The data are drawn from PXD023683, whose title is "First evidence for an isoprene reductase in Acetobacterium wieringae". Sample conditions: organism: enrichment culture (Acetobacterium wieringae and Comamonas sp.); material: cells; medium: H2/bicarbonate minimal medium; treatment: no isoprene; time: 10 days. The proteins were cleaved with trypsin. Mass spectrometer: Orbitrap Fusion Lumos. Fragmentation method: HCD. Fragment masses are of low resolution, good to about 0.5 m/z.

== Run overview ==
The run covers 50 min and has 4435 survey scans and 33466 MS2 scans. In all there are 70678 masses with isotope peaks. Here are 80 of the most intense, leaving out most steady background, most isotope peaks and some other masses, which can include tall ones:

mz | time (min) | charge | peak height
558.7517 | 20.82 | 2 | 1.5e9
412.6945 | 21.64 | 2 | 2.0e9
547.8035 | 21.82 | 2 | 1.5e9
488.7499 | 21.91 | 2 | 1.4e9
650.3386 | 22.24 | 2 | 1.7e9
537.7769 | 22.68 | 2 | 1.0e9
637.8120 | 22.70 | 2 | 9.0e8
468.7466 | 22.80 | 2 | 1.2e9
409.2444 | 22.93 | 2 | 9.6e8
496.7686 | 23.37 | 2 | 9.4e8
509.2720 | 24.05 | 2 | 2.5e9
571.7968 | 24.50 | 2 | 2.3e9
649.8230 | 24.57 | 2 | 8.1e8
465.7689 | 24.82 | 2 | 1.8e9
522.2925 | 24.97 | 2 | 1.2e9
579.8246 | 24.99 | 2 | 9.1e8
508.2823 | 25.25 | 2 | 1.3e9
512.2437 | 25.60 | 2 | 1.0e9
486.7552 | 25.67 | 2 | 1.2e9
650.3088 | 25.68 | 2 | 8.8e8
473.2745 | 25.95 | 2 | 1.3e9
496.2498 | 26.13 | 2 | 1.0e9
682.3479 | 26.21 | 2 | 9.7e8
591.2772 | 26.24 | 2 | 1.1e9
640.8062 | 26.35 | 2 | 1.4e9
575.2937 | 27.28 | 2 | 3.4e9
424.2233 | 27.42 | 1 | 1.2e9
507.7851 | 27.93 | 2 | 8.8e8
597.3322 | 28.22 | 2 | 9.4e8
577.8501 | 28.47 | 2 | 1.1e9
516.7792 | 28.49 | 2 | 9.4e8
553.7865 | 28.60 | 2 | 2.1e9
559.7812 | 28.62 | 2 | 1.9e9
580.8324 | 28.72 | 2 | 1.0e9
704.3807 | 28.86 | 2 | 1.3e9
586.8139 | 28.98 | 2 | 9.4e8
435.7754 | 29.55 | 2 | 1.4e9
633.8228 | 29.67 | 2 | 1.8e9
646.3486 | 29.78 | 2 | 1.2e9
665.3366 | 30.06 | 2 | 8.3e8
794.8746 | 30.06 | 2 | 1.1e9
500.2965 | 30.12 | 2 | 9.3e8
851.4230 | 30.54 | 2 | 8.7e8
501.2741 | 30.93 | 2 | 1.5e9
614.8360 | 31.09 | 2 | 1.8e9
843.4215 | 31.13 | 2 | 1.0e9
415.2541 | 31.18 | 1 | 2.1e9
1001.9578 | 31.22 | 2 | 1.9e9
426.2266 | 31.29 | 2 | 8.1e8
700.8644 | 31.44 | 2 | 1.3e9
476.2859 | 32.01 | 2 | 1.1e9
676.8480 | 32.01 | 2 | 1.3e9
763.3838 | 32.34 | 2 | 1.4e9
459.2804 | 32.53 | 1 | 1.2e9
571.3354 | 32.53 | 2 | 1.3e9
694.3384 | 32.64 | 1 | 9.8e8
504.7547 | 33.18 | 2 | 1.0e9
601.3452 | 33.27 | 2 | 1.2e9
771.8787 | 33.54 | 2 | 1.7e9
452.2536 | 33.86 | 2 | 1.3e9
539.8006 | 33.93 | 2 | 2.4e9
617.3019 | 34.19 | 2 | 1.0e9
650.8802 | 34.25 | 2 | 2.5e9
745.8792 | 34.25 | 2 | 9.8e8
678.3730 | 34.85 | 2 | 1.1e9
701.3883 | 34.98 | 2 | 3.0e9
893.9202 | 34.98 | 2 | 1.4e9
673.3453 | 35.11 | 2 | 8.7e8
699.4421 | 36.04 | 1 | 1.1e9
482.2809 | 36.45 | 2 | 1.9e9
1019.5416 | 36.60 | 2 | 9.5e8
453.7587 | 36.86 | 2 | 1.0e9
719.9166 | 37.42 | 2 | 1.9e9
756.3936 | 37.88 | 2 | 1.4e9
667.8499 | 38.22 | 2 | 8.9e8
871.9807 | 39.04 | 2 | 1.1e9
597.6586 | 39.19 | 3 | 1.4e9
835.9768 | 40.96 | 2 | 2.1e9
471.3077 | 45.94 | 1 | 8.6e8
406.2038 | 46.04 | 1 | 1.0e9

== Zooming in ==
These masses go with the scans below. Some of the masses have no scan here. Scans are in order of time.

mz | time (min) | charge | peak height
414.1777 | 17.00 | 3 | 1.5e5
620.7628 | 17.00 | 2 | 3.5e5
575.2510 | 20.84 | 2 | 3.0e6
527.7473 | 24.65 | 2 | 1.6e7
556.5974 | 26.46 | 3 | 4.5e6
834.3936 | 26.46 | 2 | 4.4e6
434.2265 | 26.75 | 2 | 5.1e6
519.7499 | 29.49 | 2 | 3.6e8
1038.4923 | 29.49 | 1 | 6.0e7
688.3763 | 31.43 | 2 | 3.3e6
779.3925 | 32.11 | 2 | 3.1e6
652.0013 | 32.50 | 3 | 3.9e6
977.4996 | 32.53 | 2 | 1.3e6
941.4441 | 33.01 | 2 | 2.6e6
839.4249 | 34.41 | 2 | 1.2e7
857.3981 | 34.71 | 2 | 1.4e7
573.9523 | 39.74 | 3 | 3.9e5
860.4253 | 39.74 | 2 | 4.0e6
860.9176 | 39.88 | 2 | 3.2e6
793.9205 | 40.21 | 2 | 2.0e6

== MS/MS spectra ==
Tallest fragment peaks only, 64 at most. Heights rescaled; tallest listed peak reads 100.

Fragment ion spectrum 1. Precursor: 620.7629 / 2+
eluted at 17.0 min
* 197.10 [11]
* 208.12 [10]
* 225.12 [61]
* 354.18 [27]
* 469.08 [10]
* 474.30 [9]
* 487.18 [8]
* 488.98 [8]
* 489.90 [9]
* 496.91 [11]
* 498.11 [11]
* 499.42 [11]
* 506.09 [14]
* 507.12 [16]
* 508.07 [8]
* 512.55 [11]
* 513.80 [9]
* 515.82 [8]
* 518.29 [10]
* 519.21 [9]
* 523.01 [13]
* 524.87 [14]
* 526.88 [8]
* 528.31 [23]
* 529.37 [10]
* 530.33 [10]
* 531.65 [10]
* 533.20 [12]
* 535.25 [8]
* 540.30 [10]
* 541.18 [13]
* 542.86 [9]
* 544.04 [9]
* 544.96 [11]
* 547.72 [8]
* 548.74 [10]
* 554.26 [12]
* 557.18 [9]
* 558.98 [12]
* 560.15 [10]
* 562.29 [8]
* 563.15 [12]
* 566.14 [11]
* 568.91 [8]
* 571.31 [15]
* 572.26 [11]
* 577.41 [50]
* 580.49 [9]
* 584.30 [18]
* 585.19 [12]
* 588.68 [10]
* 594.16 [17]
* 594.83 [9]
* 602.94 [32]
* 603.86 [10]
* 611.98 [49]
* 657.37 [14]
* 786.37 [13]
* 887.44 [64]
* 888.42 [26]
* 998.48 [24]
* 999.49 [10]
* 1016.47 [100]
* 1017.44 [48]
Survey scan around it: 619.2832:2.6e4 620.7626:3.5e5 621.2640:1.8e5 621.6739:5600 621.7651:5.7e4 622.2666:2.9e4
Match: SHETEEHSER - 99%
Peak assignments: {"197.10": "a2", "225.12": "b2", "354.18": "b3", "528.31": "y4", "529.37": "y4+i", "577.41": "y9²⁺", "584.30": "b5", "611.98": "parent-H2O²⁺", "657.37": "y5", "786.37": "y6", "887.44": "y7", "888.42": "y7+i", "998.48": "y8-H2O", "1016.47": "y8", "1017.44": "y8+i"}

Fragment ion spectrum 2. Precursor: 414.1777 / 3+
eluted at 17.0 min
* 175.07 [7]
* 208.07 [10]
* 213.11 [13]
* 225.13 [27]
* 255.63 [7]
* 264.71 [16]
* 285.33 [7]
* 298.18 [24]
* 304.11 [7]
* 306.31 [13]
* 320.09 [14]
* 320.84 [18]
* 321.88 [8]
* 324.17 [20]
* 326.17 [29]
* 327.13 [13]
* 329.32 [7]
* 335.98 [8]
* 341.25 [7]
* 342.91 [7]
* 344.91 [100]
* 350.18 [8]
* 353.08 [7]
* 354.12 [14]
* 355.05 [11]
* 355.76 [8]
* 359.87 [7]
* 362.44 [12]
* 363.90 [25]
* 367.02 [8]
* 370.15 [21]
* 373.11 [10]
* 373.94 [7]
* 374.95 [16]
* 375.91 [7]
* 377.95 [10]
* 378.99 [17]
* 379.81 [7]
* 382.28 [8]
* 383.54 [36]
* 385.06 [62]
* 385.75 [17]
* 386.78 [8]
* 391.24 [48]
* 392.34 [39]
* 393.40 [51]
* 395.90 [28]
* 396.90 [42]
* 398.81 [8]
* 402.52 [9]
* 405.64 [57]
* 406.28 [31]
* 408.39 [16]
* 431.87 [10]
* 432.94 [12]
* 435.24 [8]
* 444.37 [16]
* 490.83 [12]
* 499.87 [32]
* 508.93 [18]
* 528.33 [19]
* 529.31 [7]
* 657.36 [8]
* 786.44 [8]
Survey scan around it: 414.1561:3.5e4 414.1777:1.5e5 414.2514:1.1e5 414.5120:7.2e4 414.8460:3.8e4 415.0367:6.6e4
Same neutral mass as scan 1, at another charge and at about the same time. Recurring here: scan 1's b2, b3, y4, y5 and y6.
Match: SHETEEHSER - 99%
Peak assignments: {"175.07": "y1", "225.13": "b2", "264.71": "y4²⁺", "304.11": "y2", "326.17": "a3", "329.32": "y5²⁺", "354.12": "b3", "391.24": "y3", "408.39": "parent-H2O³⁺", "435.24": "y7-H2O²⁺", "444.37": "y7²⁺", "508.93": "y8²⁺", "528.33": "y4", "529.31": "y4+i", "657.36": "y5", "786.44": "y6"}

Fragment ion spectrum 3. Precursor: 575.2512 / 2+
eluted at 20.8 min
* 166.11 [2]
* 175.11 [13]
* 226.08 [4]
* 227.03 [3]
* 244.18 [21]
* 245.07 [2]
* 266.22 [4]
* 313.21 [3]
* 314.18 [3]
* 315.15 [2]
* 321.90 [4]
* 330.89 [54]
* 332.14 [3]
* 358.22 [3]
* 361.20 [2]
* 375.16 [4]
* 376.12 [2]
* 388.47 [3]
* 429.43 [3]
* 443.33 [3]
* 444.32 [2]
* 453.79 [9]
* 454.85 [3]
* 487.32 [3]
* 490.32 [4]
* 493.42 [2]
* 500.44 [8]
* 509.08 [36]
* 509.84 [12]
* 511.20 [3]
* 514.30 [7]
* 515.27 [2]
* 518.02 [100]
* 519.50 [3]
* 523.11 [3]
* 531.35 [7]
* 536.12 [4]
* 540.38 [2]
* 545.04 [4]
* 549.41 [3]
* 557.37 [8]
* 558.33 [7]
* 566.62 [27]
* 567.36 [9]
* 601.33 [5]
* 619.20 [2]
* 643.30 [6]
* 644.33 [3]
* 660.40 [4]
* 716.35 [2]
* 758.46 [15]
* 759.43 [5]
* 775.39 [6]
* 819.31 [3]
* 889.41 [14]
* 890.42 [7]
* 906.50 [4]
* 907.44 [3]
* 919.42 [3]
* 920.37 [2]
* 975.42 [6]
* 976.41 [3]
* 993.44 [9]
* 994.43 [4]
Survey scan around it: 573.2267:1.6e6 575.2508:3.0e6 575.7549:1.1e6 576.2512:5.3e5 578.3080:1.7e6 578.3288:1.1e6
Match: DQMDEAERR - 99%
Peak assignments: {"175.11": "y1", "226.08": "b2-H2O", "244.18": "b2", "266.22": "y4²⁺", "313.21": "y2-H2O", "314.18": "y2-NH3", "330.89": "y5²⁺", "358.22": "b3-NH3", "375.16": "b3", "443.33": "y3-NH3", "453.79": "y7²⁺", "490.32": "b4", "509.08": "y8-H2O²⁺", "514.30": "y4-NH3", "515.27": "y4-NH3+i", "518.02": "y8²⁺", "531.35": "y4", "619.20": "b5", "643.30": "y5-NH3", "644.33": "y5-NH3+i", "660.40": "y5", "758.46": "y6-NH3", "759.43": "y6-NH3+i", "775.39": "y6", "819.31": "b7", "889.41": "y7-NH3", "890.42": "y7-NH3+i", "906.50": "y7", "907.44": "y7+i", "975.42": "b8", "976.41": "b8+i"}

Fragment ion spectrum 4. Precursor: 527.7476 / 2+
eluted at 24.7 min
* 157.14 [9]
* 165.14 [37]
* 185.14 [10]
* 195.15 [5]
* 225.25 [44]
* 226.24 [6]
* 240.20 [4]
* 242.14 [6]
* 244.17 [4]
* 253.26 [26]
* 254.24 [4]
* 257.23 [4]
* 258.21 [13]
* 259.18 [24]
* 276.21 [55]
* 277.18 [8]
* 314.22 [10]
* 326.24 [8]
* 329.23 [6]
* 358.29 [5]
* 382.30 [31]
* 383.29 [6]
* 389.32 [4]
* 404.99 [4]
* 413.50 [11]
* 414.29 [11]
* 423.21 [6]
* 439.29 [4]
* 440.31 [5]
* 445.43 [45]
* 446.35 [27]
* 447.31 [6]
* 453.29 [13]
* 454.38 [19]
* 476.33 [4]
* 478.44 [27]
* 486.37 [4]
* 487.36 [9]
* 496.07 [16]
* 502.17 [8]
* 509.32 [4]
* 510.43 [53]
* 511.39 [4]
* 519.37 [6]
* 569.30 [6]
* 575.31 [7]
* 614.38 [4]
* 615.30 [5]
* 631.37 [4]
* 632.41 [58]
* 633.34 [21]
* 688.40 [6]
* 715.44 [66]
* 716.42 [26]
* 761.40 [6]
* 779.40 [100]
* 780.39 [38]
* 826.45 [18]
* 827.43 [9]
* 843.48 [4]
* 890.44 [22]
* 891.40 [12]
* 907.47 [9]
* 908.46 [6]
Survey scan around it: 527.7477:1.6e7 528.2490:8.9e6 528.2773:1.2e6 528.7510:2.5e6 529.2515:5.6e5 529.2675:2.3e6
Match: FQM[+15.9949]GEGLEK - 99%
Peak assignments: {"258.21": "b2-H2O or y2-H2O", "259.18": "b2-NH3 or y2-NH3", "276.21": "y2 or b2", "389.32": "y3", "423.21": "b3", "445.43": "y8-H2O²⁺", "446.35": "y4", "447.31": "y4+i", "454.38": "y8²⁺", "575.31": "y5", "614.38": "y6-H2O", "615.30": "y6-NH3", "632.41": "y6", "633.34": "y6+i", "779.40": "y7", "780.39": "y7+i", "890.44": "b8-H2O or y8-NH3", "907.47": "y8", "908.46": "b8"}

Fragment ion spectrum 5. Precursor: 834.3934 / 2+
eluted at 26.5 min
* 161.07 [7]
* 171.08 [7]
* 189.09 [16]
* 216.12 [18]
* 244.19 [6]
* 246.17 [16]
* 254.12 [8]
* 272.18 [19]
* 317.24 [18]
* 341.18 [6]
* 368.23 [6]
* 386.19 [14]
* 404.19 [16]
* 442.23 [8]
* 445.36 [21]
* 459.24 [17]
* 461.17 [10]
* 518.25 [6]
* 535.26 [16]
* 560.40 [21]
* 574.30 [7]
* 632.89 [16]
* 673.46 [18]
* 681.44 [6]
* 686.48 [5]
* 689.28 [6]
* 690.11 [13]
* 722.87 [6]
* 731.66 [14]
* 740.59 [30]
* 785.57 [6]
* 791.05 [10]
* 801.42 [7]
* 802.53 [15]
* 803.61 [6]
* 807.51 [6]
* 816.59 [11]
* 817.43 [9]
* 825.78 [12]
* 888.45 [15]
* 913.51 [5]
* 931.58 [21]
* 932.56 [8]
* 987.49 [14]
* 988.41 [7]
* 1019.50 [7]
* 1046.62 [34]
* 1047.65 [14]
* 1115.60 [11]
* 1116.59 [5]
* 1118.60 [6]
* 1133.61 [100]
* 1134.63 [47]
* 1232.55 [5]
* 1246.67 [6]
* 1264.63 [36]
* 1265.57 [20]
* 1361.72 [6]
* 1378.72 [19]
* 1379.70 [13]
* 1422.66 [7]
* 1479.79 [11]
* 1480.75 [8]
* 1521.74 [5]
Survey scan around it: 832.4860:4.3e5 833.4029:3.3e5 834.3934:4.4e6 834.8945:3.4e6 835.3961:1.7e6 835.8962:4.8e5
Match: STTNMSDEEIDKAVK - 99%
Peak assignments: {"161.07": "a2", "171.08": "b2-H2O", "189.09": "b2", "246.17": "y2", "272.18": "b3-H2O", "317.24": "y3", "386.19": "b4-H2O", "404.19": "b4", "445.36": "y4", "518.25": "b5-NH3", "535.26": "b5", "560.40": "y5", "632.89": "y11²⁺", "673.46": "y6", "690.11": "y12²⁺", "740.59": "y13²⁺", "785.57": "y7-NH3", "791.05": "y14²⁺", "802.53": "y7", "803.61": "y7+i", "913.51": "y8-H2O", "931.58": "y8", "932.56": "y8+i", "1046.62": "y9", "1047.65": "y9+i", "1115.60": "y10-H2O", "1133.61": "y10", "1134.63": "y10+i", "1246.67": "y11-H2O", "1264.63": "y11", "1265.57": "y11+i", "1361.72": "y12-NH3", "1378.72": "y12", "1379.70": "y12+i", "1422.66": "b13", "1479.79": "y13", "1480.75": "y13+i", "1521.74": "b14"}

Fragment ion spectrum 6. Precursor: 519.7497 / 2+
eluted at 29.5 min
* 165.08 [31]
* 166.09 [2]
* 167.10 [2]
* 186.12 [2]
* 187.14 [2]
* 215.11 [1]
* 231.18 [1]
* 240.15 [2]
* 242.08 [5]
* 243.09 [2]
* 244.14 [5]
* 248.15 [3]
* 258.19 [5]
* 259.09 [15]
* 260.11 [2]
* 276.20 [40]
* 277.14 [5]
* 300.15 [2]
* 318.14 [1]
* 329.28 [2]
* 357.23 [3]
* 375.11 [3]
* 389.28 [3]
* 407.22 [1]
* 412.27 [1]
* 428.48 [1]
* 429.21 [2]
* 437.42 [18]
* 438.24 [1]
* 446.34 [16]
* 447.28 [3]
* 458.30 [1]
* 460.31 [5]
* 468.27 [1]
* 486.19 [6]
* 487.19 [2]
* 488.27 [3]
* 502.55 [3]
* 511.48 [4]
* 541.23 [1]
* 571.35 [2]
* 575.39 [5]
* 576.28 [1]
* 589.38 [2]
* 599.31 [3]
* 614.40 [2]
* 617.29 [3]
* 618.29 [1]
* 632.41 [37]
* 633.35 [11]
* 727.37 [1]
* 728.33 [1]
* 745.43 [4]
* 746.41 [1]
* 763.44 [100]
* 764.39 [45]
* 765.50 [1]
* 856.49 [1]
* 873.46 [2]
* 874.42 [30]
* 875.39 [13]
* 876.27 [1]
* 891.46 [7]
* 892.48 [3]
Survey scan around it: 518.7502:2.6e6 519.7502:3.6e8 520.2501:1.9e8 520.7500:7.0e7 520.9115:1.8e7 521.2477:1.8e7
Relative to scan 4, the neutral mass is about 16.00 Da lighter. Recurring here: that scan's y4 and y6. Moved by the same mass: scan 4's b8 to 892.48, y7 to 763.44, y8 to 891.46.
Match: FQMGEGLEK - 99%
Peak assignments: {"248.15": "a2", "259.09": "b2-NH3", "276.20": "y2 or b2", "437.42": "y8-H2O²⁺", "446.34": "y4", "632.41": "y6", "763.44": "y7", "764.39": "y7+i", "873.46": "y8-H2O", "874.42": "b8-H2O or y8-NH3", "891.46": "y8", "892.48": "b8"}

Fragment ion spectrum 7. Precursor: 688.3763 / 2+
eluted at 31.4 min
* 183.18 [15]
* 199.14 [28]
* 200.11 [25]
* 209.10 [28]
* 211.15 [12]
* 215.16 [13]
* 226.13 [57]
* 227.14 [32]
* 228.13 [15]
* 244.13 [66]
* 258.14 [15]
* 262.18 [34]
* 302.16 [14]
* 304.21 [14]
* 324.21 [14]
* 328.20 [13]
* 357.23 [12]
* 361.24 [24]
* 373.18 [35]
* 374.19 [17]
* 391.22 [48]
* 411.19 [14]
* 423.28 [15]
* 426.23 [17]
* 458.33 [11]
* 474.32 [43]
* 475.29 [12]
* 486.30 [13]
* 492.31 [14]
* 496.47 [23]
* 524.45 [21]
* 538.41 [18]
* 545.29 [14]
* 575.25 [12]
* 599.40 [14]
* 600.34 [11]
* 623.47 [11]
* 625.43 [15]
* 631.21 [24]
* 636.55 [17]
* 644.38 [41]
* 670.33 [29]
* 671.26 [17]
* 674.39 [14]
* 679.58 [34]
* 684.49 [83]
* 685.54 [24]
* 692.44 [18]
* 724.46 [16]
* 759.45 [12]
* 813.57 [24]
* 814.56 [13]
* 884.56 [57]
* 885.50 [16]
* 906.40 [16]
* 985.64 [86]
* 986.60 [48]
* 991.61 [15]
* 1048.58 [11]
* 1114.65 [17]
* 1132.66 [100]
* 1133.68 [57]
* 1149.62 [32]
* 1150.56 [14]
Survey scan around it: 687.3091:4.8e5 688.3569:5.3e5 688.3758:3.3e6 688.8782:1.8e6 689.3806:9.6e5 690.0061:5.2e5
Match: DKFTAEPILVDK - 99%
Peak assignments: {"226.13": "b2-H2O", "244.13": "b2", "262.18": "y2", "361.24": "y3", "373.18": "b3-H2O", "391.22": "b3", "474.32": "y4", "492.31": "b4", "545.29": "b5-H2O", "674.39": "b6-H2O", "679.58": "parent-H2O²⁺", "684.49": "y6", "685.54": "y6+i", "692.44": "b6", "813.57": "y7", "814.56": "y7+i", "884.56": "y8", "985.64": "y9", "986.60": "y9+i", "1114.65": "b10", "1132.66": "y10", "1133.68": "y10+i"}

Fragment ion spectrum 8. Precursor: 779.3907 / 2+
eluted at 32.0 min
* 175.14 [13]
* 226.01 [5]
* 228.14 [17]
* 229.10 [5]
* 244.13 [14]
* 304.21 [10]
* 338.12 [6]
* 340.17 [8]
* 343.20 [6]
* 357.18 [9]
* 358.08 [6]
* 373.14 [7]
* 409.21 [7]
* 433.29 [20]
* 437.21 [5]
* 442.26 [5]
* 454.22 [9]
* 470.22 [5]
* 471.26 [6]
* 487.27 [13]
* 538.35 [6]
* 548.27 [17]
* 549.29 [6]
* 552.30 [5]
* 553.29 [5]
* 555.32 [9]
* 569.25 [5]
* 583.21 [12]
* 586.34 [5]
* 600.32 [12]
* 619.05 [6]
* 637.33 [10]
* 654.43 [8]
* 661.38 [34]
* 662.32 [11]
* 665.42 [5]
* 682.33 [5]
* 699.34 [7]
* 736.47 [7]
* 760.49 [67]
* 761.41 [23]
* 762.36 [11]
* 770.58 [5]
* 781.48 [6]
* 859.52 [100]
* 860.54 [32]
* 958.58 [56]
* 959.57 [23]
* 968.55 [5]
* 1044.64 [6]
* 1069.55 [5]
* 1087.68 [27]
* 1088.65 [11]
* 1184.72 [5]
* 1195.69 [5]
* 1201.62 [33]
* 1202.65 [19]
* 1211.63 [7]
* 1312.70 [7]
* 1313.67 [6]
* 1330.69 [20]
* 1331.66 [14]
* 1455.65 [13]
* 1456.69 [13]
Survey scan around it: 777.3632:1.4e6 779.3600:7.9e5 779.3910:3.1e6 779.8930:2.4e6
Match: LNENEVVVLDEER - 99%
Peak assignments: {"175.14": "y1", "228.14": "b2", "304.21": "y2", "340.17": "b3-NH3", "357.18": "b3", "433.29": "y3", "454.22": "b4-NH3", "471.26": "b4", "548.27": "y4", "549.29": "y4+i", "583.21": "b5-NH3", "600.32": "b5", "661.38": "y5", "662.32": "y5+i", "682.33": "b6-NH3", "699.34": "b6", "760.49": "y6", "761.41": "y6+i", "781.48": "b7-NH3", "859.52": "y7", "860.54": "y7+i", "958.58": "y8", "959.57": "y8+i", "1069.55": "y9-H2O", "1087.68": "y9", "1088.65": "y9+i", "1184.72": "y10-NH3", "1201.62": "y10", "1202.65": "y10+i", "1312.70": "y11-H2O", "1330.69": "y11", "1331.66": "y11+i"}

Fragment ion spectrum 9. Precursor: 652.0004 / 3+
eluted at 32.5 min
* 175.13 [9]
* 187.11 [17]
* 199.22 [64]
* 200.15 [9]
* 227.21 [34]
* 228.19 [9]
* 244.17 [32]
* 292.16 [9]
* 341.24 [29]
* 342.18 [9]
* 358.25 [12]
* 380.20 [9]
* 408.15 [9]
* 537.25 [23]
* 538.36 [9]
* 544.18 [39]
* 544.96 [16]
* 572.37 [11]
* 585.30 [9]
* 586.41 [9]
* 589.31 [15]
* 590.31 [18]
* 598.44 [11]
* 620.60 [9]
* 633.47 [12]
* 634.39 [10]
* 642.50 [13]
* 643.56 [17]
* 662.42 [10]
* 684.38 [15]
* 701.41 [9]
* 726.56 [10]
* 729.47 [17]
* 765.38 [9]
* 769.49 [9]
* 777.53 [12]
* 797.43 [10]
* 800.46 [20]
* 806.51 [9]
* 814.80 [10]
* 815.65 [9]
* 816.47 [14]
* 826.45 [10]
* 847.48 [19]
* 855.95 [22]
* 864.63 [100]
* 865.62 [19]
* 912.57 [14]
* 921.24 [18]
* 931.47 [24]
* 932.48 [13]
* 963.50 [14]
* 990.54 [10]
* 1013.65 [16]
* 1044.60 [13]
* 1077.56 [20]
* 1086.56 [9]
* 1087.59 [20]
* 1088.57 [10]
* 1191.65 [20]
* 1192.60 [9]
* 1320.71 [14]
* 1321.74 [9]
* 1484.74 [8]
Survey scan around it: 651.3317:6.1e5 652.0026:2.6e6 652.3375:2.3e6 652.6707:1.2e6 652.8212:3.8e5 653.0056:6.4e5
Match: IIVGNHEFIDDETLNPK - 99%
Peak assignments: {"199.22": "a2", "227.21": "b2", "244.17": "y2", "341.24": "y3-NH3", "358.25": "y3", "572.37": "y5", "684.38": "y6-NH3", "701.41": "y6", "729.47": "y12²⁺", "777.53": "y13-H2O²⁺", "814.80": "y14²⁺", "816.47": "y7", "864.63": "y15²⁺", "921.24": "y16²⁺", "931.47": "y8", "932.48": "y8+i", "1044.60": "y9", "1191.65": "y10", "1192.60": "y10+i", "1320.71": "y11", "1321.74": "y11+i"}

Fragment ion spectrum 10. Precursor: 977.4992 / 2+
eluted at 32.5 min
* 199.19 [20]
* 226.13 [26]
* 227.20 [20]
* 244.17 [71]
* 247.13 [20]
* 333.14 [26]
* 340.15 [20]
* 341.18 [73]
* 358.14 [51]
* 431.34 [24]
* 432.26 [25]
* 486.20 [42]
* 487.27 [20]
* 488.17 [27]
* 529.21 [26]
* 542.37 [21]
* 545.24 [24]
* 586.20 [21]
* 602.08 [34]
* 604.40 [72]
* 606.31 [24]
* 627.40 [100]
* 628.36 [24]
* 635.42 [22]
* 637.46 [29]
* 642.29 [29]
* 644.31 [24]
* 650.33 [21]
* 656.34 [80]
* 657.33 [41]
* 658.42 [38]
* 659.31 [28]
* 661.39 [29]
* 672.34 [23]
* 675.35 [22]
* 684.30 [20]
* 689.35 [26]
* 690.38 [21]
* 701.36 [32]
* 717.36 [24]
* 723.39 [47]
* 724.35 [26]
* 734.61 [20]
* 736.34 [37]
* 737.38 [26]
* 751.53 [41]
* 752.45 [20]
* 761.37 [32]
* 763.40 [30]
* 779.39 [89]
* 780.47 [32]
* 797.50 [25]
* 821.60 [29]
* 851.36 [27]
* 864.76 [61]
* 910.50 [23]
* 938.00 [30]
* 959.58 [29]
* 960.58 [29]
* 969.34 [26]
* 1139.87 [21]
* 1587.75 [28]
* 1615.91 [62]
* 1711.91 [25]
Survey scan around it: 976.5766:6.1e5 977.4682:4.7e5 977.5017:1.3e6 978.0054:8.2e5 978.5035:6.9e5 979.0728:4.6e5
Same neutral mass as scan 9, at another charge and at about the same time. Recurring here: scan 9's y2, y3, y6 and y15²⁺.
Match: IIVGNHEFIDDETLNPK - 90%
Peak assignments: {"199.19": "a2", "226.13": "y2-H2O", "244.17": "y2", "340.15": "y3-H2O", "341.18": "y3-NH3", "358.14": "y3", "606.31": "a6", "627.40": "b11²⁺", "684.30": "y6-NH3", "701.36": "y6", "763.40": "b7", "864.76": "y15²⁺", "910.50": "b8"}

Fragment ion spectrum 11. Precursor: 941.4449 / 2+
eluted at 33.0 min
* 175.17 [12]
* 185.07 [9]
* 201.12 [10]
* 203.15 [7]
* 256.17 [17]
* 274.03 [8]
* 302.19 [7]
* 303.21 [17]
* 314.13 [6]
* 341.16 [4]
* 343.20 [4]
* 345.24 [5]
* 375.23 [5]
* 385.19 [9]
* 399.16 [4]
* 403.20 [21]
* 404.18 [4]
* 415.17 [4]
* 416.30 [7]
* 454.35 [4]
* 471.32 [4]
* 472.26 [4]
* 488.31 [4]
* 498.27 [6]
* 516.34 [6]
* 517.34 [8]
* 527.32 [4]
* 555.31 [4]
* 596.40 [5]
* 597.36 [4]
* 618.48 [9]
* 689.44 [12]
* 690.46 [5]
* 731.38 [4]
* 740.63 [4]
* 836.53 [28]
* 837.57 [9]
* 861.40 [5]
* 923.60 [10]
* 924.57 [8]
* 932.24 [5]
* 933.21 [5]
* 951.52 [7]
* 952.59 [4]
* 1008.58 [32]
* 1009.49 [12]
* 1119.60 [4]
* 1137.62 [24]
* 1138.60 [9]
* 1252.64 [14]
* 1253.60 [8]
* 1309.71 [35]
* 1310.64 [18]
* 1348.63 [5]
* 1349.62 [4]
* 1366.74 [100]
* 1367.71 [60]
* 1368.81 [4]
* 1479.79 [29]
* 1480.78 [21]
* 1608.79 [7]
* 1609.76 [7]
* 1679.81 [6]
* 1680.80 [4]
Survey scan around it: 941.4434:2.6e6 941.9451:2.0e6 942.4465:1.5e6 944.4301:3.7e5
Match: TTAELGGDEGDFATTIGAR - 99%
Peak assignments: {"175.17": "y1 or a2", "185.07": "b2-H2O", "203.15": "b2", "256.17": "b3-H2O", "274.03": "b3", "303.21": "y3", "375.23": "a4", "385.19": "b4-H2O", "403.20": "b4", "404.18": "b4+i", "416.30": "y4", "488.31": "a5", "498.27": "b5-H2O", "516.34": "b5", "517.34": "y5", "555.31": "b6-H2O", "618.48": "y6", "689.44": "y7", "690.46": "y7+i", "731.38": "y15-H2O²⁺", "740.63": "y15²⁺", "836.53": "y8", "837.57": "y8+i", "951.52": "y9", "952.59": "y9+i", "1008.58": "y10", "1009.49": "y10+i", "1119.60": "y11-H2O", "1137.62": "y11", "1138.60": "y11+i", "1252.64": "y12", "1253.60": "y12+i", "1309.71": "y13", "1310.64": "y13+i", "1366.74": "y14", "1367.71": "y14+i", "1479.79": "y15", "1480.78": "y15+i"}

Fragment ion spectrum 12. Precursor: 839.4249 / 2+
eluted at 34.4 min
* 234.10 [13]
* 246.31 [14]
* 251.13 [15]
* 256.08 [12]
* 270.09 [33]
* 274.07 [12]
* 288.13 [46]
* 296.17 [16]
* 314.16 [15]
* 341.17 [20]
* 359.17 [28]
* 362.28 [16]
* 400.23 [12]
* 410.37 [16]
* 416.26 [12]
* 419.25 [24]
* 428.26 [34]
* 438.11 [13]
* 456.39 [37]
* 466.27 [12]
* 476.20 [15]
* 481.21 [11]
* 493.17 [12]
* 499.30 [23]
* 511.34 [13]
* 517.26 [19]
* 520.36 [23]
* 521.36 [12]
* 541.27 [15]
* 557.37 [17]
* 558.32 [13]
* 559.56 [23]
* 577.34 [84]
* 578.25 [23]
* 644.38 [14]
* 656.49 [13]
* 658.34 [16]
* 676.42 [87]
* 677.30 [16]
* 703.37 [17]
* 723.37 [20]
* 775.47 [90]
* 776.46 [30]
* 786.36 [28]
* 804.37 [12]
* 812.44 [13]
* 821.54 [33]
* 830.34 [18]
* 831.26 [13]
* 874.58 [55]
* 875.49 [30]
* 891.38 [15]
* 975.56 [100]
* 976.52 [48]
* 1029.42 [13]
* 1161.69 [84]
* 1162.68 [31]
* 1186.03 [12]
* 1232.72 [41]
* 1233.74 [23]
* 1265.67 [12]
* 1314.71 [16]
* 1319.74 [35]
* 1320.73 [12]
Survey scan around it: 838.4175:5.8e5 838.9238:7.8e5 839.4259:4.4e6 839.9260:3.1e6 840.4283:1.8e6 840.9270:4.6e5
Match: ATDASAWTVVVGTGGTGK - 99%
Peak assignments: {"270.09": "b3-H2O", "288.13": "b3", "341.17": "b4-H2O", "359.17": "b4", "362.28": "y4", "419.25": "y5", "428.26": "b5-H2O", "499.30": "b6-H2O", "517.26": "b6", "520.36": "y6", "577.34": "y7", "578.25": "y7+i", "676.42": "y8", "677.30": "y8+i", "703.37": "b7", "775.47": "y9", "776.46": "y9+i", "786.36": "b8-H2O", "804.37": "b8", "830.34": "parent-H2O²⁺", "874.58": "y10", "875.49": "y10+i", "975.56": "y11", "976.52": "y11+i", "1161.69": "y12", "1162.68": "y12+i", "1232.72": "y13", "1233.74": "y13+i", "1319.74": "y14", "1320.73": "y14+i"}

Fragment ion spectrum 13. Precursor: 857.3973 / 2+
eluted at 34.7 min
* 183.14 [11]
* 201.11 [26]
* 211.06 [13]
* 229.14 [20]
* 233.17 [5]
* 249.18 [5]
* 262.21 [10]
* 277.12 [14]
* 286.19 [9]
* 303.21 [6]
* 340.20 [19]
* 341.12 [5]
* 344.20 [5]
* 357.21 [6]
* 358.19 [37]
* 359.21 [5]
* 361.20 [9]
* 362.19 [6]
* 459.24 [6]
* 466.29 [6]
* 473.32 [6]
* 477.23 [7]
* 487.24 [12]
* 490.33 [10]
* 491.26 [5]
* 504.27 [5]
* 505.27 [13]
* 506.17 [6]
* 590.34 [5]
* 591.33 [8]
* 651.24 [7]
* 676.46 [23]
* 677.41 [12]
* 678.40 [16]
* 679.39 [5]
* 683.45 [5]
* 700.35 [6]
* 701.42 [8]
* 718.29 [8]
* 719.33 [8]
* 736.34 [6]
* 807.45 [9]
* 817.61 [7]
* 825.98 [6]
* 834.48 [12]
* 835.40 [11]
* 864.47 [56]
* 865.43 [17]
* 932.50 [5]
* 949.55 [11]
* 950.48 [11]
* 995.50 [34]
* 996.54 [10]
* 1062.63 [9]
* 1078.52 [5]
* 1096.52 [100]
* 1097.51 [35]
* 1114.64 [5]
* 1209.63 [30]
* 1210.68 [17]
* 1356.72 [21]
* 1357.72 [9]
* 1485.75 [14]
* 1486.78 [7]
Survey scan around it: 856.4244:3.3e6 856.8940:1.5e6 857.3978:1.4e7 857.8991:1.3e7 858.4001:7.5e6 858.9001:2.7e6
Match: EVEFITMGESTEVDK - 99%
Peak assignments: {"201.11": "a2", "211.06": "b2-H2O", "229.14": "b2", "262.21": "y2", "340.20": "b3-H2O", "344.20": "y3-NH3", "358.19": "b3", "359.21": "b3+i", "361.20": "y3", "473.32": "y4-NH3", "477.23": "a4", "487.24": "b4-H2O", "490.33": "y4", "505.27": "b4", "506.17": "b4+i", "590.34": "a5", "591.33": "y5", "678.40": "y6", "679.39": "y6+i", "701.42": "b6-H2O", "719.33": "b6", "807.45": "y7", "864.47": "y8", "865.43": "y8+i", "995.50": "y9", "996.54": "y9+i", "1078.52": "y10-H2O", "1096.52": "y10", "1097.51": "y10+i", "1209.63": "y11", "1210.68": "y11+i", "1356.72": "y12", "1357.72": "y12+i", "1485.75": "y13", "1486.78": "y13+i"}

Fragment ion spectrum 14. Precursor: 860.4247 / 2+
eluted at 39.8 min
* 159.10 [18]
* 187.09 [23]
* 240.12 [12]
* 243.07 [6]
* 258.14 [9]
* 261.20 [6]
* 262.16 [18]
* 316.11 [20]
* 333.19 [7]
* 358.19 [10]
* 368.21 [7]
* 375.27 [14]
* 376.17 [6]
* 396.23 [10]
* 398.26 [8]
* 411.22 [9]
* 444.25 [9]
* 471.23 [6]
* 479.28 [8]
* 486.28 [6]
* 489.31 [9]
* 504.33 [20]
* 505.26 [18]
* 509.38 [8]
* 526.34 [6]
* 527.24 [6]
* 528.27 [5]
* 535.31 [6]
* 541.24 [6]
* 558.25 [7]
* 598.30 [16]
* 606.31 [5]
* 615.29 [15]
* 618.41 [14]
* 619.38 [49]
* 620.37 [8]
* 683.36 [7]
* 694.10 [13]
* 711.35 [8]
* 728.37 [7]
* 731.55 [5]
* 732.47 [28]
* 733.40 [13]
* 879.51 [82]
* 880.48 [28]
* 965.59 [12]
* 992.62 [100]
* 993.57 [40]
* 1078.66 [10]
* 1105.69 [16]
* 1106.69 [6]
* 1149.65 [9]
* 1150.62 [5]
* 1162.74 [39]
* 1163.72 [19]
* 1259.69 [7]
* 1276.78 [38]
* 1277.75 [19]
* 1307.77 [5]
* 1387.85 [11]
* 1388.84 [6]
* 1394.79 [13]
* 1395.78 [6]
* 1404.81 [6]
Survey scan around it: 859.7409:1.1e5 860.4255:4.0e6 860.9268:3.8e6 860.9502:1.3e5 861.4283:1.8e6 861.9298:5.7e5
Match: DAEQNGIIFIDEIDK - 99%
Peak assignments: {"159.10": "a2", "187.09": "b2", "262.16": "y2", "316.11": "b3", "358.19": "y3-NH3", "375.27": "y3", "444.25": "b4", "486.28": "y4-H2O", "504.33": "y4", "541.24": "b5-NH3", "558.25": "b5", "598.30": "b6-NH3", "615.29": "b6", "619.38": "y5", "620.37": "y5+i", "694.10": "y12-H2O²⁺", "711.35": "b7-NH3", "728.37": "b7", "732.47": "y6", "733.40": "y6+i", "879.51": "y7", "880.48": "y7+i", "992.62": "y8", "993.57": "y8+i", "1105.69": "y9", "1106.69": "y9+i", "1162.74": "y10", "1163.72": "y10+i", "1259.69": "y11-NH3", "1276.78": "y11", "1277.75": "y11+i", "1387.85": "y12-NH3", "1388.84": "y12-NH3+i", "1404.81": "y12"}

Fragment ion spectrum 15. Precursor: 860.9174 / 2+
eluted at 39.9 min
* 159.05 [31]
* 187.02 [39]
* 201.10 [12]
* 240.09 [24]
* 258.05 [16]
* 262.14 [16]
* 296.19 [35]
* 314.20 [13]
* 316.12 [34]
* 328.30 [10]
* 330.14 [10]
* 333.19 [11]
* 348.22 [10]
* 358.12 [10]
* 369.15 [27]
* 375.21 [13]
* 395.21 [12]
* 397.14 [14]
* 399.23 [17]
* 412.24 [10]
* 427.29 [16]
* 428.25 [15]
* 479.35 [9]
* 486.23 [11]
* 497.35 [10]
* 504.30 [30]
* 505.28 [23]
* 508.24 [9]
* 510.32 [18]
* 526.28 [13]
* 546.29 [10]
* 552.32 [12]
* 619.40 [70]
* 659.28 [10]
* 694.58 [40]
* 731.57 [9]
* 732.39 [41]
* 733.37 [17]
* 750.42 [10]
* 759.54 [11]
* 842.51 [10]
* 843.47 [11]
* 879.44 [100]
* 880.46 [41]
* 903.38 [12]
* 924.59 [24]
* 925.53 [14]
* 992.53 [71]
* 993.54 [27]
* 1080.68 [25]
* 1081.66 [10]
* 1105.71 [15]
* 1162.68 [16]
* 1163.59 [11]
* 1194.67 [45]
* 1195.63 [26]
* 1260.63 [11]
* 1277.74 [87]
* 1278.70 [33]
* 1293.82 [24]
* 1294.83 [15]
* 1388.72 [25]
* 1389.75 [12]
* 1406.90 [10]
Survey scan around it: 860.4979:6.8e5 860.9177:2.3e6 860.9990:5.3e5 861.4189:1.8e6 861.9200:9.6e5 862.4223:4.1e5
Against scan 14, this peptide measures about 0.99 Da heavier. Shared peaks include that scan's y3, y4, y5, y6, y7, y8, y9 and y10.
Match: DAEQN[+0.9840]GIIFIDEIDK - 98%
Peak assignments: {"159.05": "a2", "187.02": "b2", "262.14": "y2", "316.12": "b3", "375.21": "y3", "427.29": "b4-NH3", "486.23": "y4-H2O", "504.30": "y4", "619.40": "y5", "732.39": "y6", "733.37": "y6+i", "842.51": "b8", "879.44": "y7", "880.46": "y7+i", "992.53": "y8", "993.54": "y8+i", "1105.71": "y9", "1162.68": "y10", "1163.59": "y10+i", "1260.63": "y11-NH3", "1277.74": "y11", "1278.70": "y11+i", "1388.72": "y12-NH3", "1389.75": "y12-NH3+i"}

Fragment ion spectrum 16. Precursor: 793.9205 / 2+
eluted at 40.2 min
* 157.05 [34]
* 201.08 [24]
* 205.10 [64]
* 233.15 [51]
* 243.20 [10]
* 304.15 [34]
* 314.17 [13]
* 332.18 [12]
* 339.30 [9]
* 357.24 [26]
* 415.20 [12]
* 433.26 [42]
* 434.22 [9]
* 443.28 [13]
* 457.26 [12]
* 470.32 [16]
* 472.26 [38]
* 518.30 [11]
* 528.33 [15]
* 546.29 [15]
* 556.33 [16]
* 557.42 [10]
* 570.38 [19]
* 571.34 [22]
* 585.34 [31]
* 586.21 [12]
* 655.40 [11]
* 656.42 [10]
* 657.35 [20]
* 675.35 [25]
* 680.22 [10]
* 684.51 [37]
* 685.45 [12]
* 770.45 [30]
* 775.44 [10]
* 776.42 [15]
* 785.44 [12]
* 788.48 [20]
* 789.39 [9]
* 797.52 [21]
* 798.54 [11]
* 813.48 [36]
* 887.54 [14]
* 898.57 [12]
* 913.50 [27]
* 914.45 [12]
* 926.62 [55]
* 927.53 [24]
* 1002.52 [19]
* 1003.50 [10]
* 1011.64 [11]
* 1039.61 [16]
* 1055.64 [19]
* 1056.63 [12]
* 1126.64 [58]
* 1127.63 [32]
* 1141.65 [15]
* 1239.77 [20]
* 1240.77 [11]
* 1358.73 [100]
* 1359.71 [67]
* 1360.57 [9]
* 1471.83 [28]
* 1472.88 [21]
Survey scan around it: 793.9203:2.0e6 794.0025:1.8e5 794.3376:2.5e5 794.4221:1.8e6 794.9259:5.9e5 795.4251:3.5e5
Match: TMAEIELVDIKDIP - 99%
Peak assignments: {"205.10": "a2", "233.15": "b2", "304.15": "b3", "415.20": "b4-H2O", "433.26": "b4", "434.22": "b4+i", "472.26": "y4", "518.30": "a5", "528.33": "b5-H2O", "546.29": "b5", "585.34": "y5", "586.21": "y5+i", "657.35": "b6-H2O", "675.35": "b6", "770.45": "b7-H2O", "788.48": "b7", "789.39": "b7+i", "887.54": "b8", "1002.52": "b9", "1003.50": "b9+i", "1358.73": "b12", "1359.71": "b12+i", "1471.83": "b13", "1472.88": "b13+i"}

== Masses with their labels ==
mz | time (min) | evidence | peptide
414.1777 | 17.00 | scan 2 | SHETEEHSER
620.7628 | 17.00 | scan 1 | SHETEEHSER
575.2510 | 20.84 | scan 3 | DQMDEAERR
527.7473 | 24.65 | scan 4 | FQM[+15.9949]GEGLEK
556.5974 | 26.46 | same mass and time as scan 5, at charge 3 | STTNMSDEEIDKAVK
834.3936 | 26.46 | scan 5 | STTNMSDEEIDKAVK
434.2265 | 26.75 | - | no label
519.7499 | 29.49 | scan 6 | FQMGEGLEK
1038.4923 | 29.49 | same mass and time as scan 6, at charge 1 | FQMGEGLEK
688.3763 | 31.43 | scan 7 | DKFTAEPILVDK
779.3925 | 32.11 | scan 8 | LNENEVVVLDEER
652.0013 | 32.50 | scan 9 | IIVGNHEFIDDETLNPK
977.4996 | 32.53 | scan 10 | IIVGNHEFIDDETLNPK
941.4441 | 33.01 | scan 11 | TTAELGGDEGDFATTIGAR
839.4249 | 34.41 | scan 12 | ATDASAWTVVVGTGGTGK
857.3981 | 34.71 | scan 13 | EVEFITMGESTEVDK
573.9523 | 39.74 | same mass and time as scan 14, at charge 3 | DAEQNGIIFIDEIDK
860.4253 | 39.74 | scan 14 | DAEQNGIIFIDEIDK
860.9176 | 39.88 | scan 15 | DAEQN[+0.9840]GIIFIDEIDK
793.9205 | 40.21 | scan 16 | TMAEIELVDIKDIP